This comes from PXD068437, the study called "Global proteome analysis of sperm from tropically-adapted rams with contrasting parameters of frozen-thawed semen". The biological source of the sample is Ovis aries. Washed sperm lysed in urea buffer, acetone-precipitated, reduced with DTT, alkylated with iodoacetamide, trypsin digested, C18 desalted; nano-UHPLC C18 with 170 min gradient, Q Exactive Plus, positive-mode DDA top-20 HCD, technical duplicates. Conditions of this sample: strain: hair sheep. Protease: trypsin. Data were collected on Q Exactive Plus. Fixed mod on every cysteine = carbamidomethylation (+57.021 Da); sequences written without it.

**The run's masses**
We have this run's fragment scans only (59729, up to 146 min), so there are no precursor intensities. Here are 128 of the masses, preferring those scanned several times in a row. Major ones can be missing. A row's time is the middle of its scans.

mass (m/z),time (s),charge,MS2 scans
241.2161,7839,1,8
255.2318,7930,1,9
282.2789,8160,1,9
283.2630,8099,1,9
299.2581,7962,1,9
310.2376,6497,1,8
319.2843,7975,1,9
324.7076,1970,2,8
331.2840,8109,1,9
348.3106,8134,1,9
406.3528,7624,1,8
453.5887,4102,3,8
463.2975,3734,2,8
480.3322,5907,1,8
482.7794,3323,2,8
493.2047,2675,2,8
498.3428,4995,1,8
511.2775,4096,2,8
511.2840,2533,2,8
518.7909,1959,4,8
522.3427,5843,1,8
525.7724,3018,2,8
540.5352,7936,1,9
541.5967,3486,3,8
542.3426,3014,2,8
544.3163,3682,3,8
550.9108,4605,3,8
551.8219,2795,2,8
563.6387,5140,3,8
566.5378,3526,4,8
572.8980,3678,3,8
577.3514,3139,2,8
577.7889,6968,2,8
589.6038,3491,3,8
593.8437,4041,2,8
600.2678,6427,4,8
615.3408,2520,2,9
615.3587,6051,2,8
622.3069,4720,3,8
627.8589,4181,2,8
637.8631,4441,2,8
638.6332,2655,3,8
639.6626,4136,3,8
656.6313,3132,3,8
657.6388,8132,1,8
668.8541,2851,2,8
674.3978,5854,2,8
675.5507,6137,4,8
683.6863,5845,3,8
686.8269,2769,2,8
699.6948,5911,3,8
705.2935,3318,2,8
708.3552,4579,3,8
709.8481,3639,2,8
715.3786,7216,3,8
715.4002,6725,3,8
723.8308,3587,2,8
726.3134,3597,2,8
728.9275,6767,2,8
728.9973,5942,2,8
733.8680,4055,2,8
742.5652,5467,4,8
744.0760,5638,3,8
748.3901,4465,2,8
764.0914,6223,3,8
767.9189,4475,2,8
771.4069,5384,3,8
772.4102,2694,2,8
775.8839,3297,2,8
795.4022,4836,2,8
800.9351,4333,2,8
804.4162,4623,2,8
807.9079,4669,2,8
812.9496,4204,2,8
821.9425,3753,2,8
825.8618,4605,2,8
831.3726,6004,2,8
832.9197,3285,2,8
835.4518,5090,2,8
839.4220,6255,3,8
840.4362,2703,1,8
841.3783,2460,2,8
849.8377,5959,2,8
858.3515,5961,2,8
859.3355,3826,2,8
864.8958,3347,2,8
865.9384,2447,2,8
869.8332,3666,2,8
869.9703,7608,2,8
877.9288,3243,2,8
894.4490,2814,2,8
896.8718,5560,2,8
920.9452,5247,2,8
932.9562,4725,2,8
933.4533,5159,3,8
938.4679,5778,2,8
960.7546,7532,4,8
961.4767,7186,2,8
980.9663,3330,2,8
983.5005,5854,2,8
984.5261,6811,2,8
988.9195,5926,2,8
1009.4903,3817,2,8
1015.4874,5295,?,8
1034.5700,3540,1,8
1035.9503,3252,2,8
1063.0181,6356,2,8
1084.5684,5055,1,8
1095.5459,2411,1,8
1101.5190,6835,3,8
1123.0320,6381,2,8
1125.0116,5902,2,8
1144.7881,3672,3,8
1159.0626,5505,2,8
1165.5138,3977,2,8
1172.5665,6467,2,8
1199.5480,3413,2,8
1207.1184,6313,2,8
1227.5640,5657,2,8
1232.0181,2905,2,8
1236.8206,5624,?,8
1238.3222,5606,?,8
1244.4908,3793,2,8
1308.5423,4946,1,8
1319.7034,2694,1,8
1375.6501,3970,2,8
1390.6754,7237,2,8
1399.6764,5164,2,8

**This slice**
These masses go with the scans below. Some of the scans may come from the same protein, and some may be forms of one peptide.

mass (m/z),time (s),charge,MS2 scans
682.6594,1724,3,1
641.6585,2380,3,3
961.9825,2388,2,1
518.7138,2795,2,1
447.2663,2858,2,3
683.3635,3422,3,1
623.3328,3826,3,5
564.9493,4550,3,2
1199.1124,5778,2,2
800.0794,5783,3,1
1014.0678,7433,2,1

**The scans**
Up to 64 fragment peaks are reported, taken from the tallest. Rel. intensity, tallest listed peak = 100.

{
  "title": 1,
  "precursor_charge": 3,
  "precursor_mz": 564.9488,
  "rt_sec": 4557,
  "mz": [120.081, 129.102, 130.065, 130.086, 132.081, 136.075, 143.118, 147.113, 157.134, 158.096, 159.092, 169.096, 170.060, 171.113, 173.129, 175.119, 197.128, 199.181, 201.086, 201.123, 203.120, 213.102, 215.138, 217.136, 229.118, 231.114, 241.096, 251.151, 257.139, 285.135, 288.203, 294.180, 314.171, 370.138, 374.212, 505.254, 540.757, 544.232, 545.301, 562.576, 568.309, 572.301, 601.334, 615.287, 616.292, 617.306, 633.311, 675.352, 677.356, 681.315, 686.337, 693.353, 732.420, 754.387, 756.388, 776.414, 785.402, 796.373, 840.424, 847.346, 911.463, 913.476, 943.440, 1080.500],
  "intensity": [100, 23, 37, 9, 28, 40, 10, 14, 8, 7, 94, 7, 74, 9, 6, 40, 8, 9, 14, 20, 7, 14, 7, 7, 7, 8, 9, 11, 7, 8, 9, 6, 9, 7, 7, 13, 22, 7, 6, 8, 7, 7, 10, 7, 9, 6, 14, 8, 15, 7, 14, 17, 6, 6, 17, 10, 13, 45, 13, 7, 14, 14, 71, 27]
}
Possible sequences:
* WAELLHFYQMAQR (confidence 99%)
From: Ciliary microtubule inner protein 2C (CIMIP2C, A0AC11ALT9)
Ions assigned:
- Imm-F, 120.081
- Imm-Y, 136.075
- Imm-W, 159.092
- y1, 175.119
- AE internal, 201.086
- LH internal, 251.151
- HF-CO internal, 257.139
- HF internal, 285.135
- AEL internal, 314.171
- y3, 374.212
- y4, 505.254
- y8^2, 540.757
- y5-NH3, 616.292
- y5, 633.311
- y6, 796.373
- y7, 943.440
- y8, 1080.500

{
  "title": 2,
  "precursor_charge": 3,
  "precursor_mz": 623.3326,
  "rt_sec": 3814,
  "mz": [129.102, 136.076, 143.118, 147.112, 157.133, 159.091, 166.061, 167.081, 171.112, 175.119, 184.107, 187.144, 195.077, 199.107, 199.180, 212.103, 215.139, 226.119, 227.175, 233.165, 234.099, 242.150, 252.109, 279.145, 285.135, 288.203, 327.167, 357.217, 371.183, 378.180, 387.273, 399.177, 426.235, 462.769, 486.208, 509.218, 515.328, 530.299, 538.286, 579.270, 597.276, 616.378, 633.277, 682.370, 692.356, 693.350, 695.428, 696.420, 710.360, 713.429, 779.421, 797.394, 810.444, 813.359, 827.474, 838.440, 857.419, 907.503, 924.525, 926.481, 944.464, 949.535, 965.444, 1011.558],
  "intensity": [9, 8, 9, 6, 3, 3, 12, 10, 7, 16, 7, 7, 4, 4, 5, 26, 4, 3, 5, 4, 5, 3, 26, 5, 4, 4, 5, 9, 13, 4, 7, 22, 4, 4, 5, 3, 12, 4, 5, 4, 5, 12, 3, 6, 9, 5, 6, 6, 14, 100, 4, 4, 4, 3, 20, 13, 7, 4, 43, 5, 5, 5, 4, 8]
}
Possible sequences:
* GGHFPTIFSPNPTQVLR (confidence 99%)
From: Ciliary microtubule inner protein 2C (CIMIP2C, A0AC11ALT9)
Ions assigned:
- PT-CO internal, 171.112
- y1, 175.119
- PN-CO internal, 184.107
- TI-CO internal, 187.144
- PT internal, 199.107
- PN internal, 212.103
- TI internal, 215.139
- b3-H2O, 234.099
- b3, 252.109
- HF internal, 285.135
- y2, 288.203
- PTQ internal, 327.167
- y6^2, 357.217
- a4, 371.183
- y3, 387.273
- b4, 399.177
- PTQV internal, 426.235
- y8^2, 462.769
- y4, 515.328
- b6-H2O, 579.270
- b6, 597.276
- y5, 616.378
- a7, 682.370
- b7-H2O, 692.356
- b7, 710.360
- y6, 713.429
- y7-NH3, 810.444
- y7, 827.474
- b16-H2O^2, 838.440
- y8-NH3, 907.503
- y8, 924.525
- b9, 944.464
- y9, 1011.558

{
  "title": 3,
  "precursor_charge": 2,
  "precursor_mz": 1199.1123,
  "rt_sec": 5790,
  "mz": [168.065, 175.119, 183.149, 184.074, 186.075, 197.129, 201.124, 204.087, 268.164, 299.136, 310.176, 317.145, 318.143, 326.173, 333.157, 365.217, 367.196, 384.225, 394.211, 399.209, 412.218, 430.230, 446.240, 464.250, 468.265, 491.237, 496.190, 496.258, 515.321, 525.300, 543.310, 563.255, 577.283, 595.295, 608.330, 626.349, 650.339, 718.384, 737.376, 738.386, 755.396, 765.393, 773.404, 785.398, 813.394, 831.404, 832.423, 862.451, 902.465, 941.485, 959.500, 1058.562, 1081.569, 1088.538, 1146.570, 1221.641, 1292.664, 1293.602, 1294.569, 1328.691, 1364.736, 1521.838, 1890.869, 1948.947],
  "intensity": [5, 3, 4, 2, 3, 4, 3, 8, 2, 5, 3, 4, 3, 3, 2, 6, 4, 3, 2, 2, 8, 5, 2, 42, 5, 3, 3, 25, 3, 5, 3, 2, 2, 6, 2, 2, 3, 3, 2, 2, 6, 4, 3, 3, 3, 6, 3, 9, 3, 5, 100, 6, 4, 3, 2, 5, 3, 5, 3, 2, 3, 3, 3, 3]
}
Possible sequences:
* SAGTLLTEFNAAYVPPGLMPGYK (confidence 99%)
From: Ciliary microtubule inner protein 2C (CIMIP2C, A0AC11ALT9)
Ions assigned:
- VP internal, 197.129
- PGL internal, 268.164
- b4-H2O, 299.136
- y2, 310.176
- b4, 317.145
- PGY internal, 318.143
- FNA internal, 333.157
- PPGL internal, 365.217
- y3, 367.196
- PGLM internal, 399.209
- b5-H2O, 412.218
- b5, 430.230
- y4-H2O, 446.240
- y4, 464.250
- PPGLM internal, 496.258
- a6, 515.321
- b6-H2O, 525.300
- b6, 543.310
- y5, 595.295
- b7-H2O, 626.349
- b8-H2O, 755.396
- y7, 765.393
- b8, 773.404
- y8, 862.451
- b9-H2O, 902.465
- y9, 959.500
- y10, 1058.562
- b11-NH3, 1088.538
- y22-H2O^2, 1146.570
- y11, 1221.641
- y12, 1292.664

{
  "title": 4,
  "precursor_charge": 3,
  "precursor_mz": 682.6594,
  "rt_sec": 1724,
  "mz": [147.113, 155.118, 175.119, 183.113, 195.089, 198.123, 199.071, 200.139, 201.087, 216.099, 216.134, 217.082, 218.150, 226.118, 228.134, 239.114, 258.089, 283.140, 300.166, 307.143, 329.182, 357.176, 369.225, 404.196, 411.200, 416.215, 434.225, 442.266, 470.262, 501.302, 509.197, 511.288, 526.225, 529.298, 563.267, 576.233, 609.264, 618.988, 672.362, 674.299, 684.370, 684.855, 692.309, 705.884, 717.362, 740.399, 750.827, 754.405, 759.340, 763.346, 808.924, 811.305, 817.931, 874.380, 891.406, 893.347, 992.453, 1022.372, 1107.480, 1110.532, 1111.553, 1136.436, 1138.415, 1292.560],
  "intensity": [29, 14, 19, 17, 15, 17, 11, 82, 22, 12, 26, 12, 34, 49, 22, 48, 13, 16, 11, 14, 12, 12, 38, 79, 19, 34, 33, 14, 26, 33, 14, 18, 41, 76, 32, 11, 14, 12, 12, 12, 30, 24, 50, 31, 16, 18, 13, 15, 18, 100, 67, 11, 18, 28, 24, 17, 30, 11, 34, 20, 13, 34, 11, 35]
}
Possible sequences:
* SKAEIPQGQDTQAEESEAK (confidence 99%)
From: Uncharacterized protein (A0AC11CGK4)
Ions assigned:
- y1, 147.113
- b2-H2O, 198.123
- DT-H2O internal, 199.071
- y2-H2O, 200.139
- AE internal, 201.087
- b2, 216.134
- DT internal, 217.082
- y2, 218.150
- PQ internal, 226.118
- PQG internal, 283.140
- y3-H2O, 329.182
- PQGQ internal, 411.200
- b4, 416.215
- y4, 434.225
- KAEI internal, 442.266
- a5, 501.302
- b5-H2O, 511.288
- PQGQD internal, 526.225
- b5, 529.298
- y5, 563.267
- y11-H2O^2, 609.264
- y6-H2O, 674.299
- y6, 692.309
- y14-NH3^2, 750.827
- b7, 754.405
- y14^2, 759.340
- y7, 763.346
- y8-NH3, 874.380
- y8, 891.406
- y9, 992.453
- y10, 1107.480
- y12, 1292.560

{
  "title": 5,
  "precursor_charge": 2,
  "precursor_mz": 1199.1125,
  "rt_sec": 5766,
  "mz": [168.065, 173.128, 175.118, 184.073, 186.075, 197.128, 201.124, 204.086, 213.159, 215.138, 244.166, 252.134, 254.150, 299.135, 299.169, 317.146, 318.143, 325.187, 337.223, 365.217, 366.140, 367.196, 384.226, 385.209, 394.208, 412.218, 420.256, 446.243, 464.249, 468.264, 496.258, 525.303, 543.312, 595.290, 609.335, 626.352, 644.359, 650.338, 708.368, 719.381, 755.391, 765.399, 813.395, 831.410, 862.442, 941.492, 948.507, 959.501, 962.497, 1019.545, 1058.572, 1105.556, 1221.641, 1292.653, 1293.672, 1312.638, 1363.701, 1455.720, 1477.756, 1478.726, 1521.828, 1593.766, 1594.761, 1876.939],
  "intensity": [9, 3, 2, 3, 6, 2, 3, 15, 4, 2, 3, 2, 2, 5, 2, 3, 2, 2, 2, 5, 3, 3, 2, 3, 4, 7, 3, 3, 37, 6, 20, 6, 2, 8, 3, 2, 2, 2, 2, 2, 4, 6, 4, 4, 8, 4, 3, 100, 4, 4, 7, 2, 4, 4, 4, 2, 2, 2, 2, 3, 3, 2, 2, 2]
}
The same precursor as scan 3 and at about the same time. Shared peaks include that scan's y4, y5, y7, y8, y9, y10, y11 and y12.
Possible sequences:
* SAGTLLTEFNAAYVPPGLMPGYK (confidence 99%)
From: Ciliary microtubule inner protein 2C (CIMIP2C, A0AC11ALT9)
Ions assigned:
- VP internal, 197.128
- TL internal, 215.138
- PPG internal, 252.134
- b4-H2O, 299.135
- b4, 317.146
- PGY internal, 318.143
- PPGL internal, 365.217
- y3, 367.196
- b5-H2O, 412.218
- y4, 464.249
- PPGLM internal, 496.258
- b6-H2O, 525.303
- b6, 543.312
- y5, 595.290
- b7-H2O, 626.352
- b7, 644.359
- y6, 708.368
- b8-H2O, 755.391
- y7, 765.399
- y8, 862.442
- y9, 959.501
- y10, 1058.572
- b11, 1105.556
- y11, 1221.641
- y12, 1292.653
- y13, 1363.701
- y14, 1477.756

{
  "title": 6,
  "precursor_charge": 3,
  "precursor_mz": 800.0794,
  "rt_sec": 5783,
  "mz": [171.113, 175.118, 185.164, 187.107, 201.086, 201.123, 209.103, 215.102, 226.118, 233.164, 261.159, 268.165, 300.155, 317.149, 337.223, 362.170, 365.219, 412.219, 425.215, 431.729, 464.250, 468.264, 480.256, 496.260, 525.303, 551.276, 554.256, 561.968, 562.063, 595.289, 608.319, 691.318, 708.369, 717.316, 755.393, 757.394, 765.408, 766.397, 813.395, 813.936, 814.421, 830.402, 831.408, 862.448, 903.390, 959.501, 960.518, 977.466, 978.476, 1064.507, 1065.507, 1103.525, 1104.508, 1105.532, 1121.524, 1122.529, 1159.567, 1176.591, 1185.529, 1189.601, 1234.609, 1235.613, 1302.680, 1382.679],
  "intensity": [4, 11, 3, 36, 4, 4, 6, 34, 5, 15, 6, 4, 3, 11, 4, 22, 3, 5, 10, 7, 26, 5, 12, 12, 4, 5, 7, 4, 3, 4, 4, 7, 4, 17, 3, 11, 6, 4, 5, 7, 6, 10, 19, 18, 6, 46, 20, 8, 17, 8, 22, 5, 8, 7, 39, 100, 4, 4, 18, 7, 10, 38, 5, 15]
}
Possible sequences:
* SAGTLLTEFNAAYVPPGLMPGYK picked at isotope +1 (confidence 90%)
From: Ciliary microtubule inner protein 2C (CIMIP2C, A0AC11ALT9)
Ions assigned:
- PGL internal, 268.165
- b4, 317.149
- PPGL internal, 365.219
- b5-H2O, 412.219
- y8^2, 431.729
- y4, 464.250
- y9^2, 480.256
- PPGLM internal, 496.260
- b6-H2O, 525.303
- y5, 595.289
- y6, 708.369
- b8-H2O, 755.393
- y8, 862.448
- y9, 959.501
- b12-NH3, 1159.567
- b12, 1176.591

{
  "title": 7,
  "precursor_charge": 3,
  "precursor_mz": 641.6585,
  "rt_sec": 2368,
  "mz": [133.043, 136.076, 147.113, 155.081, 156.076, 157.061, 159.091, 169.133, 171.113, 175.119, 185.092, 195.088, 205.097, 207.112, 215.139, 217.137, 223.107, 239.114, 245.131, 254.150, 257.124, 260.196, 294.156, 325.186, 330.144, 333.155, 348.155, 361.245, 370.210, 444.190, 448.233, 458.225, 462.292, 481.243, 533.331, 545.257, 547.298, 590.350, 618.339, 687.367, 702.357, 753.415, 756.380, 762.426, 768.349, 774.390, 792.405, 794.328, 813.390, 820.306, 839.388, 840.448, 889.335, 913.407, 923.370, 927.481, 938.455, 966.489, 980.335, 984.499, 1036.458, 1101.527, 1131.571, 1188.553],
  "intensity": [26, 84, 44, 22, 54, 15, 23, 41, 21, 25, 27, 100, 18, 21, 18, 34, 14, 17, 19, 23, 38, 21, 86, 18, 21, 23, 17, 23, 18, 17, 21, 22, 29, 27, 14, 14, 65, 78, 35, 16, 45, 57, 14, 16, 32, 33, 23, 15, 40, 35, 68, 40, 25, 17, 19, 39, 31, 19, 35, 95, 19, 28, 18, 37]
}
Possible sequences:
* GHVPGVASSFGSSYGATTLK (confidence 99%)
From: Ciliary microtubule inner protein 2C (CIMIP2C, A0AC11ALT9)
Ions assigned:
- Imm-Y, 136.076
- y1, 147.113
- PG internal, 155.081
- VA internal, 171.113
- b2, 195.088
- FG internal, 205.097
- TL internal, 215.139
- VPG internal, 254.150
- y2, 260.196
- b3, 294.156
- PGVA internal, 325.186
- y3, 361.245
- b5, 448.233
- y4, 462.292
- y5, 533.331
- b6, 547.298
- y6, 590.350
- b7, 618.339
- y7, 753.415
- b9-H2O, 774.390
- b9, 792.405
- y8, 840.448
- y9, 927.481
- y10-H2O, 966.489
- y10, 984.499
- y11, 1131.571

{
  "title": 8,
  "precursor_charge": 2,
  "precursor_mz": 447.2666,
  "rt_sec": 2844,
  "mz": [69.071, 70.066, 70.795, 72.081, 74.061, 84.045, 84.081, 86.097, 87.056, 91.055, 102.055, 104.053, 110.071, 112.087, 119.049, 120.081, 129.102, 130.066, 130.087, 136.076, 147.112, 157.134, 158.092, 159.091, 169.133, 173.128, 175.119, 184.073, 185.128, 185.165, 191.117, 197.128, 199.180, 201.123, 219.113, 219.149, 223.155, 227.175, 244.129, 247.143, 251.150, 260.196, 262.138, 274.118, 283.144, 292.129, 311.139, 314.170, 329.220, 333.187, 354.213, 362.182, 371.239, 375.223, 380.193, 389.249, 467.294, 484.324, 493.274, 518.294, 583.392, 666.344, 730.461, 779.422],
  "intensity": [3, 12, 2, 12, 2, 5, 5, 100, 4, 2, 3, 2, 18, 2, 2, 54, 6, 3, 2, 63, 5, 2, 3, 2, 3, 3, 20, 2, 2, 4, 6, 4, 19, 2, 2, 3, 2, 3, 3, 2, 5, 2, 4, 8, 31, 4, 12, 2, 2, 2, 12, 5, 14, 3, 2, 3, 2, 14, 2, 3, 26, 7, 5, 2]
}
Possible sequences:
* YFVLPVR (confidence 98%)
From: Ciliary microtubule inner protein 2C (CIMIP2C, A0AC11ALT9)
Ions assigned:
- Imm-P, 70.066
- Imm-V, 72.081
- Imm-L/I, 86.097
- Imm-R-NH3, 112.087
- Imm-F, 120.081
- Imm-Y, 136.076
- y1-NH3, 158.092
- PV-CO internal, 169.133
- y1, 175.119
- PV internal, 197.128
- FV-CO internal, 219.149
- FV internal, 247.143
- a2, 283.144
- b2, 311.139
- y3-NH3, 354.213
- y3, 371.239
- y4-NH3, 467.294
- y4, 484.324
- y5, 583.392
- y6, 730.461

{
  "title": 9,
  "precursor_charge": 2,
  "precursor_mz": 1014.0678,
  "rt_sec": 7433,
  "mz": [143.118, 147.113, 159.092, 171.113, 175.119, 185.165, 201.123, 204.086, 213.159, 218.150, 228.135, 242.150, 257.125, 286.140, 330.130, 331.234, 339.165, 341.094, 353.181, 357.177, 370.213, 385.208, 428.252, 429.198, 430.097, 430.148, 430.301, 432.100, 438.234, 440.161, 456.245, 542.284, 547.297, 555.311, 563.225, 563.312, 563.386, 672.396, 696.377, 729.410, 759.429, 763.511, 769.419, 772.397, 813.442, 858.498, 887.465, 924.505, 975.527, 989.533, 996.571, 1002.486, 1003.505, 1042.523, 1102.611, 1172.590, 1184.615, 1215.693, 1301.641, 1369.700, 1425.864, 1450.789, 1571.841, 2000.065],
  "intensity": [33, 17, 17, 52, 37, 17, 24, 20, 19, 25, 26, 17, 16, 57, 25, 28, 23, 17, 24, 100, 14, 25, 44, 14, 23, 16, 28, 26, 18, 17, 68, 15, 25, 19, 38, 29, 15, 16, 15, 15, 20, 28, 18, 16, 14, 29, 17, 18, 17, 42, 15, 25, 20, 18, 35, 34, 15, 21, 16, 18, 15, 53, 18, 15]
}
Possible sequences:
* AVADVVQQLLMVDDVVLAK picked at isotope +1 (confidence 99%)
From: Chaperonin containing TCP1 subunit 8 like 2 (CCT8L2, A0AC11EAA5)
Ions assigned:
- a2, 143.118
- y1, 147.113
- b2, 171.113
- y2-NH3, 201.123
- y2, 218.150
- b3, 242.150
- VAD internal, 286.140
- VDD internal, 330.130
- y3, 331.234
- b4-H2O, 339.165
- b4, 357.177
- VADV internal, 385.208
- a5, 428.252
- VDDV internal, 429.198
- y4, 430.301
- b5-H2O, 438.234
- b5, 456.245
- b6, 555.311
- y7, 759.429
- y8, 858.498
- b9, 924.505
- y9, 989.533
- y10, 1102.611
- y11, 1215.693

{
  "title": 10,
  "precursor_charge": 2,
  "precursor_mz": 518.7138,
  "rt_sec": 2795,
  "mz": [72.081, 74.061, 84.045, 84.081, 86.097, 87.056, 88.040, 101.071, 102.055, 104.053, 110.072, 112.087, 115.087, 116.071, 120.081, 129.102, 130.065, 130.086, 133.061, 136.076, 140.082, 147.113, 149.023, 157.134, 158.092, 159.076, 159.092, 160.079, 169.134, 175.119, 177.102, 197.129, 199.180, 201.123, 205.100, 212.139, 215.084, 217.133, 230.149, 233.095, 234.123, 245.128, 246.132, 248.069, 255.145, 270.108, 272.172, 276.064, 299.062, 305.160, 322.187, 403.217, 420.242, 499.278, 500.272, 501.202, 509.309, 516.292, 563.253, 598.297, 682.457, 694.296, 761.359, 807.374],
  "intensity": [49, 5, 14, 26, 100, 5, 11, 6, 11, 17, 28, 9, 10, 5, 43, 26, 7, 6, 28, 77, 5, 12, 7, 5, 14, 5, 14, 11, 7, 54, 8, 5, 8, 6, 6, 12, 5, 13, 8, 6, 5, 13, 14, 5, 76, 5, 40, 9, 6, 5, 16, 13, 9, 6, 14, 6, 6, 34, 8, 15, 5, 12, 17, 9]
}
Possible sequences:
* DCYFEFR (confidence 95%)
From: Ciliary microtubule inner protein 2C (CIMIP2C, A0AC11ALT9)
Ions assigned:
- Imm-E-H2O, 84.045
- a1, 88.040
- Imm-E, 102.055
- Imm-R-NH3, 112.087
- Imm-F, 120.081
- Imm-Y, 136.076
- y1-NH3, 158.092
- y1, 175.119
- a2, 248.069
- b2, 276.064
- y2-NH3, 305.160
- y2, 322.187
- y4, 598.297
- y5, 761.359

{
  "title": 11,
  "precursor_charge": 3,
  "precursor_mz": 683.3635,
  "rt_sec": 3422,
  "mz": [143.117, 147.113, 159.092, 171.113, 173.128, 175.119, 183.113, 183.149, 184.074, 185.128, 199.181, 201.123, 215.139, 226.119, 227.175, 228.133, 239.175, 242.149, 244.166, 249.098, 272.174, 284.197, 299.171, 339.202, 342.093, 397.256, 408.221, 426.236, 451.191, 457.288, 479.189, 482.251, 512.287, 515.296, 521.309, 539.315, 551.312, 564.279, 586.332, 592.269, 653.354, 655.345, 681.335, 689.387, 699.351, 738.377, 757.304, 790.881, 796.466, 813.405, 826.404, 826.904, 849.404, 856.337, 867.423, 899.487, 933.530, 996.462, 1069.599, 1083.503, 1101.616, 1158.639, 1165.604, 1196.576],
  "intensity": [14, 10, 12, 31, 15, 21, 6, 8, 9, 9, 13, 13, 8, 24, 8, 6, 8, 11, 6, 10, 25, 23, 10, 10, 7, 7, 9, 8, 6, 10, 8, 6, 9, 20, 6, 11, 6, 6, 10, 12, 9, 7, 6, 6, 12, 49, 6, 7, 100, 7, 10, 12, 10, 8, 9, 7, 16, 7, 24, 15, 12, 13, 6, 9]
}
Possible sequences:
* VALLACDFGPAHPLAPATAR (confidence 99%)
From: Chaperonin containing TCP1 subunit 8 like 2 (CCT8L2, A0AC11EAA5)
Ions assigned:
- a2, 143.117
- b2, 171.113
- y1, 175.119
- GPA internal, 226.119
- b3, 284.197
- y5, 515.296
- y11^2, 551.312
- y6, 586.332
- y13^2, 653.354
- y15^2, 790.881
- y8, 796.466
- y16^2, 826.404
- y16^2 M+1, 826.904
- y9, 933.530
- y11, 1101.616
- y12, 1158.639
Probably mixed in: GVPQLSLCLSEEPEDHIK/3 at m/z 684.34, with y1 147.113, y3 397.256, y6 738.377, y7 867.423, y8 996.462, y10 1196.576

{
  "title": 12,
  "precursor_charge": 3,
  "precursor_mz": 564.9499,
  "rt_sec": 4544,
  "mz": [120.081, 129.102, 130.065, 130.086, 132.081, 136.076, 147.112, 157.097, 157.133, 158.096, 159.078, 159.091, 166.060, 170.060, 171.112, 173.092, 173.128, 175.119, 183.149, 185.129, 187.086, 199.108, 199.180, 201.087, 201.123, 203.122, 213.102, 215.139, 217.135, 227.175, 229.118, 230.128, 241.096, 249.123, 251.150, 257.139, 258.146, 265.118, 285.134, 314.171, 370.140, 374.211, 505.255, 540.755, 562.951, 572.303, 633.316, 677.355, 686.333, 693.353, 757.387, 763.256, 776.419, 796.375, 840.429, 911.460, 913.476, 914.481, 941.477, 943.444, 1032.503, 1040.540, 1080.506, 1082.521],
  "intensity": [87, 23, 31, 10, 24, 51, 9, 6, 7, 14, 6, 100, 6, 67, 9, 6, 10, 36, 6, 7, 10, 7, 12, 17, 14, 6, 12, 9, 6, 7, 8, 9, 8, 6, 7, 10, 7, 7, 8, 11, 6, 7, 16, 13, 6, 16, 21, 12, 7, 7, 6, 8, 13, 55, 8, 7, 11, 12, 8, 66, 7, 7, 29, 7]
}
Same precursor as scan 1 and at about the same time. Recurring here: that scan's y1, y3, y4, y5, y6, y7, y8 and y8^2.
Possible sequences:
* WAELLHFYQMAQR (confidence 99%)
From: Ciliary microtubule inner protein 2C (CIMIP2C, A0AC11ALT9)
Ions assigned:
- Imm-F, 120.081
- Imm-Y, 136.076
- Imm-W, 159.091
- AE-CO internal, 173.092
- y1, 175.119
- LL-CO internal, 199.180
- AE internal, 201.087
- LL internal, 227.175
- a2, 230.128
- LH internal, 251.150
- HF-CO internal, 257.139
- HF internal, 285.134
- AEL internal, 314.171
- y3, 374.211
- y4, 505.255
- y8^2, 540.755
- y5, 633.316
- y6, 796.375
- y7, 943.444
- y8, 1080.506

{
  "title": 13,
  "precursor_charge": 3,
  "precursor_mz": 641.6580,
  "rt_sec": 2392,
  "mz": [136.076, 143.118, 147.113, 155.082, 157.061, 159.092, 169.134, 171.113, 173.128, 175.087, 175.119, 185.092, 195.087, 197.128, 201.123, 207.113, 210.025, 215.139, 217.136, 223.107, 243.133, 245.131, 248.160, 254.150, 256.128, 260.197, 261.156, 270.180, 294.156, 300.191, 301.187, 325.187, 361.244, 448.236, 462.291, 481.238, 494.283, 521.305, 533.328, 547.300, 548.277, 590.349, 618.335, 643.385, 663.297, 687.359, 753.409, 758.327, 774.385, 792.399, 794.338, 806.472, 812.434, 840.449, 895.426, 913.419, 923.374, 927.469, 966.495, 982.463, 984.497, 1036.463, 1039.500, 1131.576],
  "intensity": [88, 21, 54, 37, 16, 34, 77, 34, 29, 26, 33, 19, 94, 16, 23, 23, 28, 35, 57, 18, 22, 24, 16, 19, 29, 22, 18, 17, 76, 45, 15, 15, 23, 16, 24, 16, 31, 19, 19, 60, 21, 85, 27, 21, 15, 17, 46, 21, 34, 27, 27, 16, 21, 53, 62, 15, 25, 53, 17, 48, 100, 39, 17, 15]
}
Same precursor as scan 7 and at about the same time. Recurring here: that scan's y4, y5, y6, y7, y8, y9, y10 and y11.
Possible sequences:
* GHVPGVASSFGSSYGATTLK (confidence 99%)
From: Ciliary microtubule inner protein 2C (CIMIP2C, A0AC11ALT9)
Ions assigned:
- Imm-Y, 136.076
- VA-CO internal, 143.118
- y1, 147.113
- PG internal, 155.082
- VP-CO internal, 169.134
- VA internal, 171.113
- b2, 195.087
- VP internal, 197.128
- TL internal, 215.139
- VPG internal, 254.150
- y2, 260.197
- b3, 294.156
- PGVA internal, 325.187
- y3, 361.244
- y4, 462.291
- y5, 533.328
- b6, 547.300
- y6, 590.349
- b7, 618.335
- b8-H2O, 687.359
- y7, 753.409
- b9-H2O, 774.385
- b9, 792.399
- y8, 840.449
- y9, 927.469
- y10-H2O, 966.495
- y10, 984.497
- y11, 1131.576

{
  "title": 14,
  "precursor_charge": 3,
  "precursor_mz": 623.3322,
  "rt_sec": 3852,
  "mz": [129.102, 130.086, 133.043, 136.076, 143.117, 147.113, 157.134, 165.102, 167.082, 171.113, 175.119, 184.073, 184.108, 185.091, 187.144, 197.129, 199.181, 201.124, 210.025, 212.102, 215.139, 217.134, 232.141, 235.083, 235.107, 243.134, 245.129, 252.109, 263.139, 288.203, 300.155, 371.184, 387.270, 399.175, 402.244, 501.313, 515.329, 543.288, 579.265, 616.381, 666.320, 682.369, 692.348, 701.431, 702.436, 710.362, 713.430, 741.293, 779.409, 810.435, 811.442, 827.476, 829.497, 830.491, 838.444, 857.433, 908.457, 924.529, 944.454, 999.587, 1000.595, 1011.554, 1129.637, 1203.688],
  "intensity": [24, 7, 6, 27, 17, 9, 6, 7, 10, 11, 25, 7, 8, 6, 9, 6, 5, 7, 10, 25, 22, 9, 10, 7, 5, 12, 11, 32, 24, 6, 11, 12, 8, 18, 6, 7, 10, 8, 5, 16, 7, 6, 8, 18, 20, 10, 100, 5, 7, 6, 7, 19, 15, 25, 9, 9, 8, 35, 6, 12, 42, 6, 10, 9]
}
The same precursor as scan 2. Recurring here: scan 2's y2, y3, y4, y5, y6, y7, y8 and y9.
Possible sequences:
* GGHFPTIFSPNPTQVLR (confidence 99%)
From: Ciliary microtubule inner protein 2C (CIMIP2C, A0AC11ALT9)
Ions assigned:
- y1, 175.119
- b3, 252.109
- y2, 288.203
- a4, 371.184
- y3, 387.270
- b4, 399.175
- y4, 515.329
- b6-H2O, 579.265
- y5, 616.381
- a7, 682.369
- b7-H2O, 692.348
- b7, 710.362
- y6, 713.430
- y7-NH3, 810.435
- y7, 827.476
- b16-H2O^2, 838.444
- b8, 857.433
- y8, 924.529
- b9, 944.454
- y9, 1011.554

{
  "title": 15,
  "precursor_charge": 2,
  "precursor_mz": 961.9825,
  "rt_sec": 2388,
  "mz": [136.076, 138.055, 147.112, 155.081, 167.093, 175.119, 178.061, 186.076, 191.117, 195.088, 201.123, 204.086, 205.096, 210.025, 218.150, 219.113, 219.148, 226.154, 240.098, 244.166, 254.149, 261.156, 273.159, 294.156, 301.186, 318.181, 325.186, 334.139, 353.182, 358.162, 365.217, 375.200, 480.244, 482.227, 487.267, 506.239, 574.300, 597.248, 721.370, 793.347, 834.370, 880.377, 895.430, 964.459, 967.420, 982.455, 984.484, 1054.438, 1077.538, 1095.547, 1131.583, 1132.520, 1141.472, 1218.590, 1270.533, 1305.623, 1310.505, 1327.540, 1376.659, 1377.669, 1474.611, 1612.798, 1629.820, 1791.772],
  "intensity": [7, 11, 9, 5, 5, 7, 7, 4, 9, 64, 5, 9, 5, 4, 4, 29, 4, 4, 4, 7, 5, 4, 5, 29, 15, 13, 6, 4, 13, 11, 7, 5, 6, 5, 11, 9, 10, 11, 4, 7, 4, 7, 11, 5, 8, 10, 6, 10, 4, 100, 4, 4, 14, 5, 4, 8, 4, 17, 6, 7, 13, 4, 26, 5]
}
Same neutral mass as scan 13, in a different charge state and at about the same time. The peaks in common include that scan's b2, b3, y1, y10 and y11.
Possible sequences:
* GHVPGVASSFGSSYGATTLK (confidence 90%)
From: Ciliary microtubule inner protein 2C (CIMIP2C, A0AC11ALT9)
Ions assigned:
- Imm-Y, 136.076
- y1, 147.112
- a2, 167.093
- b2, 195.088
- VPG internal, 254.149
- b3, 294.156
- PGVA internal, 325.186
- y10, 984.484
- y11, 1131.583
- y12, 1218.590
- y13, 1305.623
- y14, 1376.659
- y14 M+1, 1377.669
- y17-NH3, 1612.798
- y17, 1629.820

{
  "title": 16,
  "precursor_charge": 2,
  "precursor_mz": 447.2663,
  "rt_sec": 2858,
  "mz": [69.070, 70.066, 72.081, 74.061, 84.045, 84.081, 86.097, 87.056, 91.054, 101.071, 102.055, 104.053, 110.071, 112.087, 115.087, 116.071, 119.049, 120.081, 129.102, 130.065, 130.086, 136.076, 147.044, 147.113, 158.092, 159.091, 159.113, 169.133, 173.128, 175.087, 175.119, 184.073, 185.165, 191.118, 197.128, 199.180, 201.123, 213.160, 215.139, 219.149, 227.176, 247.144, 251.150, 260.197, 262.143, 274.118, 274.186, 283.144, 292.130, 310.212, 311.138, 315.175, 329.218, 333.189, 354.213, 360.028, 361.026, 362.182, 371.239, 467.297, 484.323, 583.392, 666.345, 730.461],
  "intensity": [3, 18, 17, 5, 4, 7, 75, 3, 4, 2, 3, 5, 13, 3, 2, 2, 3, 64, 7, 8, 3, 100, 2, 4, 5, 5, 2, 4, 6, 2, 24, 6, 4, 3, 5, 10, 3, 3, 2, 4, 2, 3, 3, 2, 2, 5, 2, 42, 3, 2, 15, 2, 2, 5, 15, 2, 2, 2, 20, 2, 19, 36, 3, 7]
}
Same precursor as scan 8 and at about the same time. Shared peaks include scan 8's b2, y1, y3, y4, y5 and y6.
Possible sequences:
* YFVLPVR (confidence 99%)
From: Ciliary microtubule inner protein 2C (CIMIP2C, A0AC11ALT9)
Ions assigned:
- Imm-P, 70.066
- Imm-V, 72.081
- Imm-L/I, 86.097
- Imm-R-NH3, 112.087
- Imm-F, 120.081
- Imm-Y, 136.076
- y1-NH3, 158.092
- PV-CO internal, 169.133
- y1, 175.119
- VL-CO internal, 185.165
- PV internal, 197.128
- VL internal, 213.160
- FV-CO internal, 219.149
- FV internal, 247.144
- y2, 274.186
- a2, 283.144
- VLP internal, 310.212
- b2, 311.138
- y3-NH3, 354.213
- y3, 371.239
- y4-NH3, 467.297
- y4, 484.323
- y5, 583.392
- y6, 730.461

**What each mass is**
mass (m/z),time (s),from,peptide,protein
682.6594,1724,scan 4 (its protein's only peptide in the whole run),SKAEIPQGQDTQAEESEAK,Uncharacterized protein (A0AC11CGK4) (rests on one peptide)
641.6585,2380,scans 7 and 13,GHVPGVASSFGSSYGATTLK,CIMIP2C
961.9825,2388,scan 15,GHVPGVASSFGSSYGATTLK,CIMIP2C
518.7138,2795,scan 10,DCYFEFR,CIMIP2C
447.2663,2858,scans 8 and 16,YFVLPVR,CIMIP2C
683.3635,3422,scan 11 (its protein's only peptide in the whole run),VALLACDFGPAHPLAPATAR,CCT8L2 (rests on one peptide)
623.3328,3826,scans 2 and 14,GGHFPTIFSPNPTQVLR,CIMIP2C
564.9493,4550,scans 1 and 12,WAELLHFYQMAQR,CIMIP2C
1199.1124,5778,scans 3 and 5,SAGTLLTEFNAAYVPPGLMPGYK,CIMIP2C
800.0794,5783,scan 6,SAGTLLTEFNAAYVPPGLMPGYK picked at isotope +1,CIMIP2C
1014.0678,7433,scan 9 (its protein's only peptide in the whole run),AVADVVQQLLMVDDVVLAK picked at isotope +1,CCT8L2 (rests on one peptide)

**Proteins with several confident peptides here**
- Scans 1, 2, 3, 5, 6, 7, 8, 10, 12, 13, 14, 15 and 16: 6 peptides of Ciliary microtubule inner protein 2C (CIMIP2C, A0AC11ALT9). These scans cover residues 5-47, 67-83, 108-120, 137-143 and 194-200 of its 201 residues.
- Scans 9 and 11: 2 peptides of Chaperonin containing TCP1 subunit 8 like 2 (CCT8L2, A0AC11EAA5). These scans cover residues 231-250 and 495-513 of its 534 residues.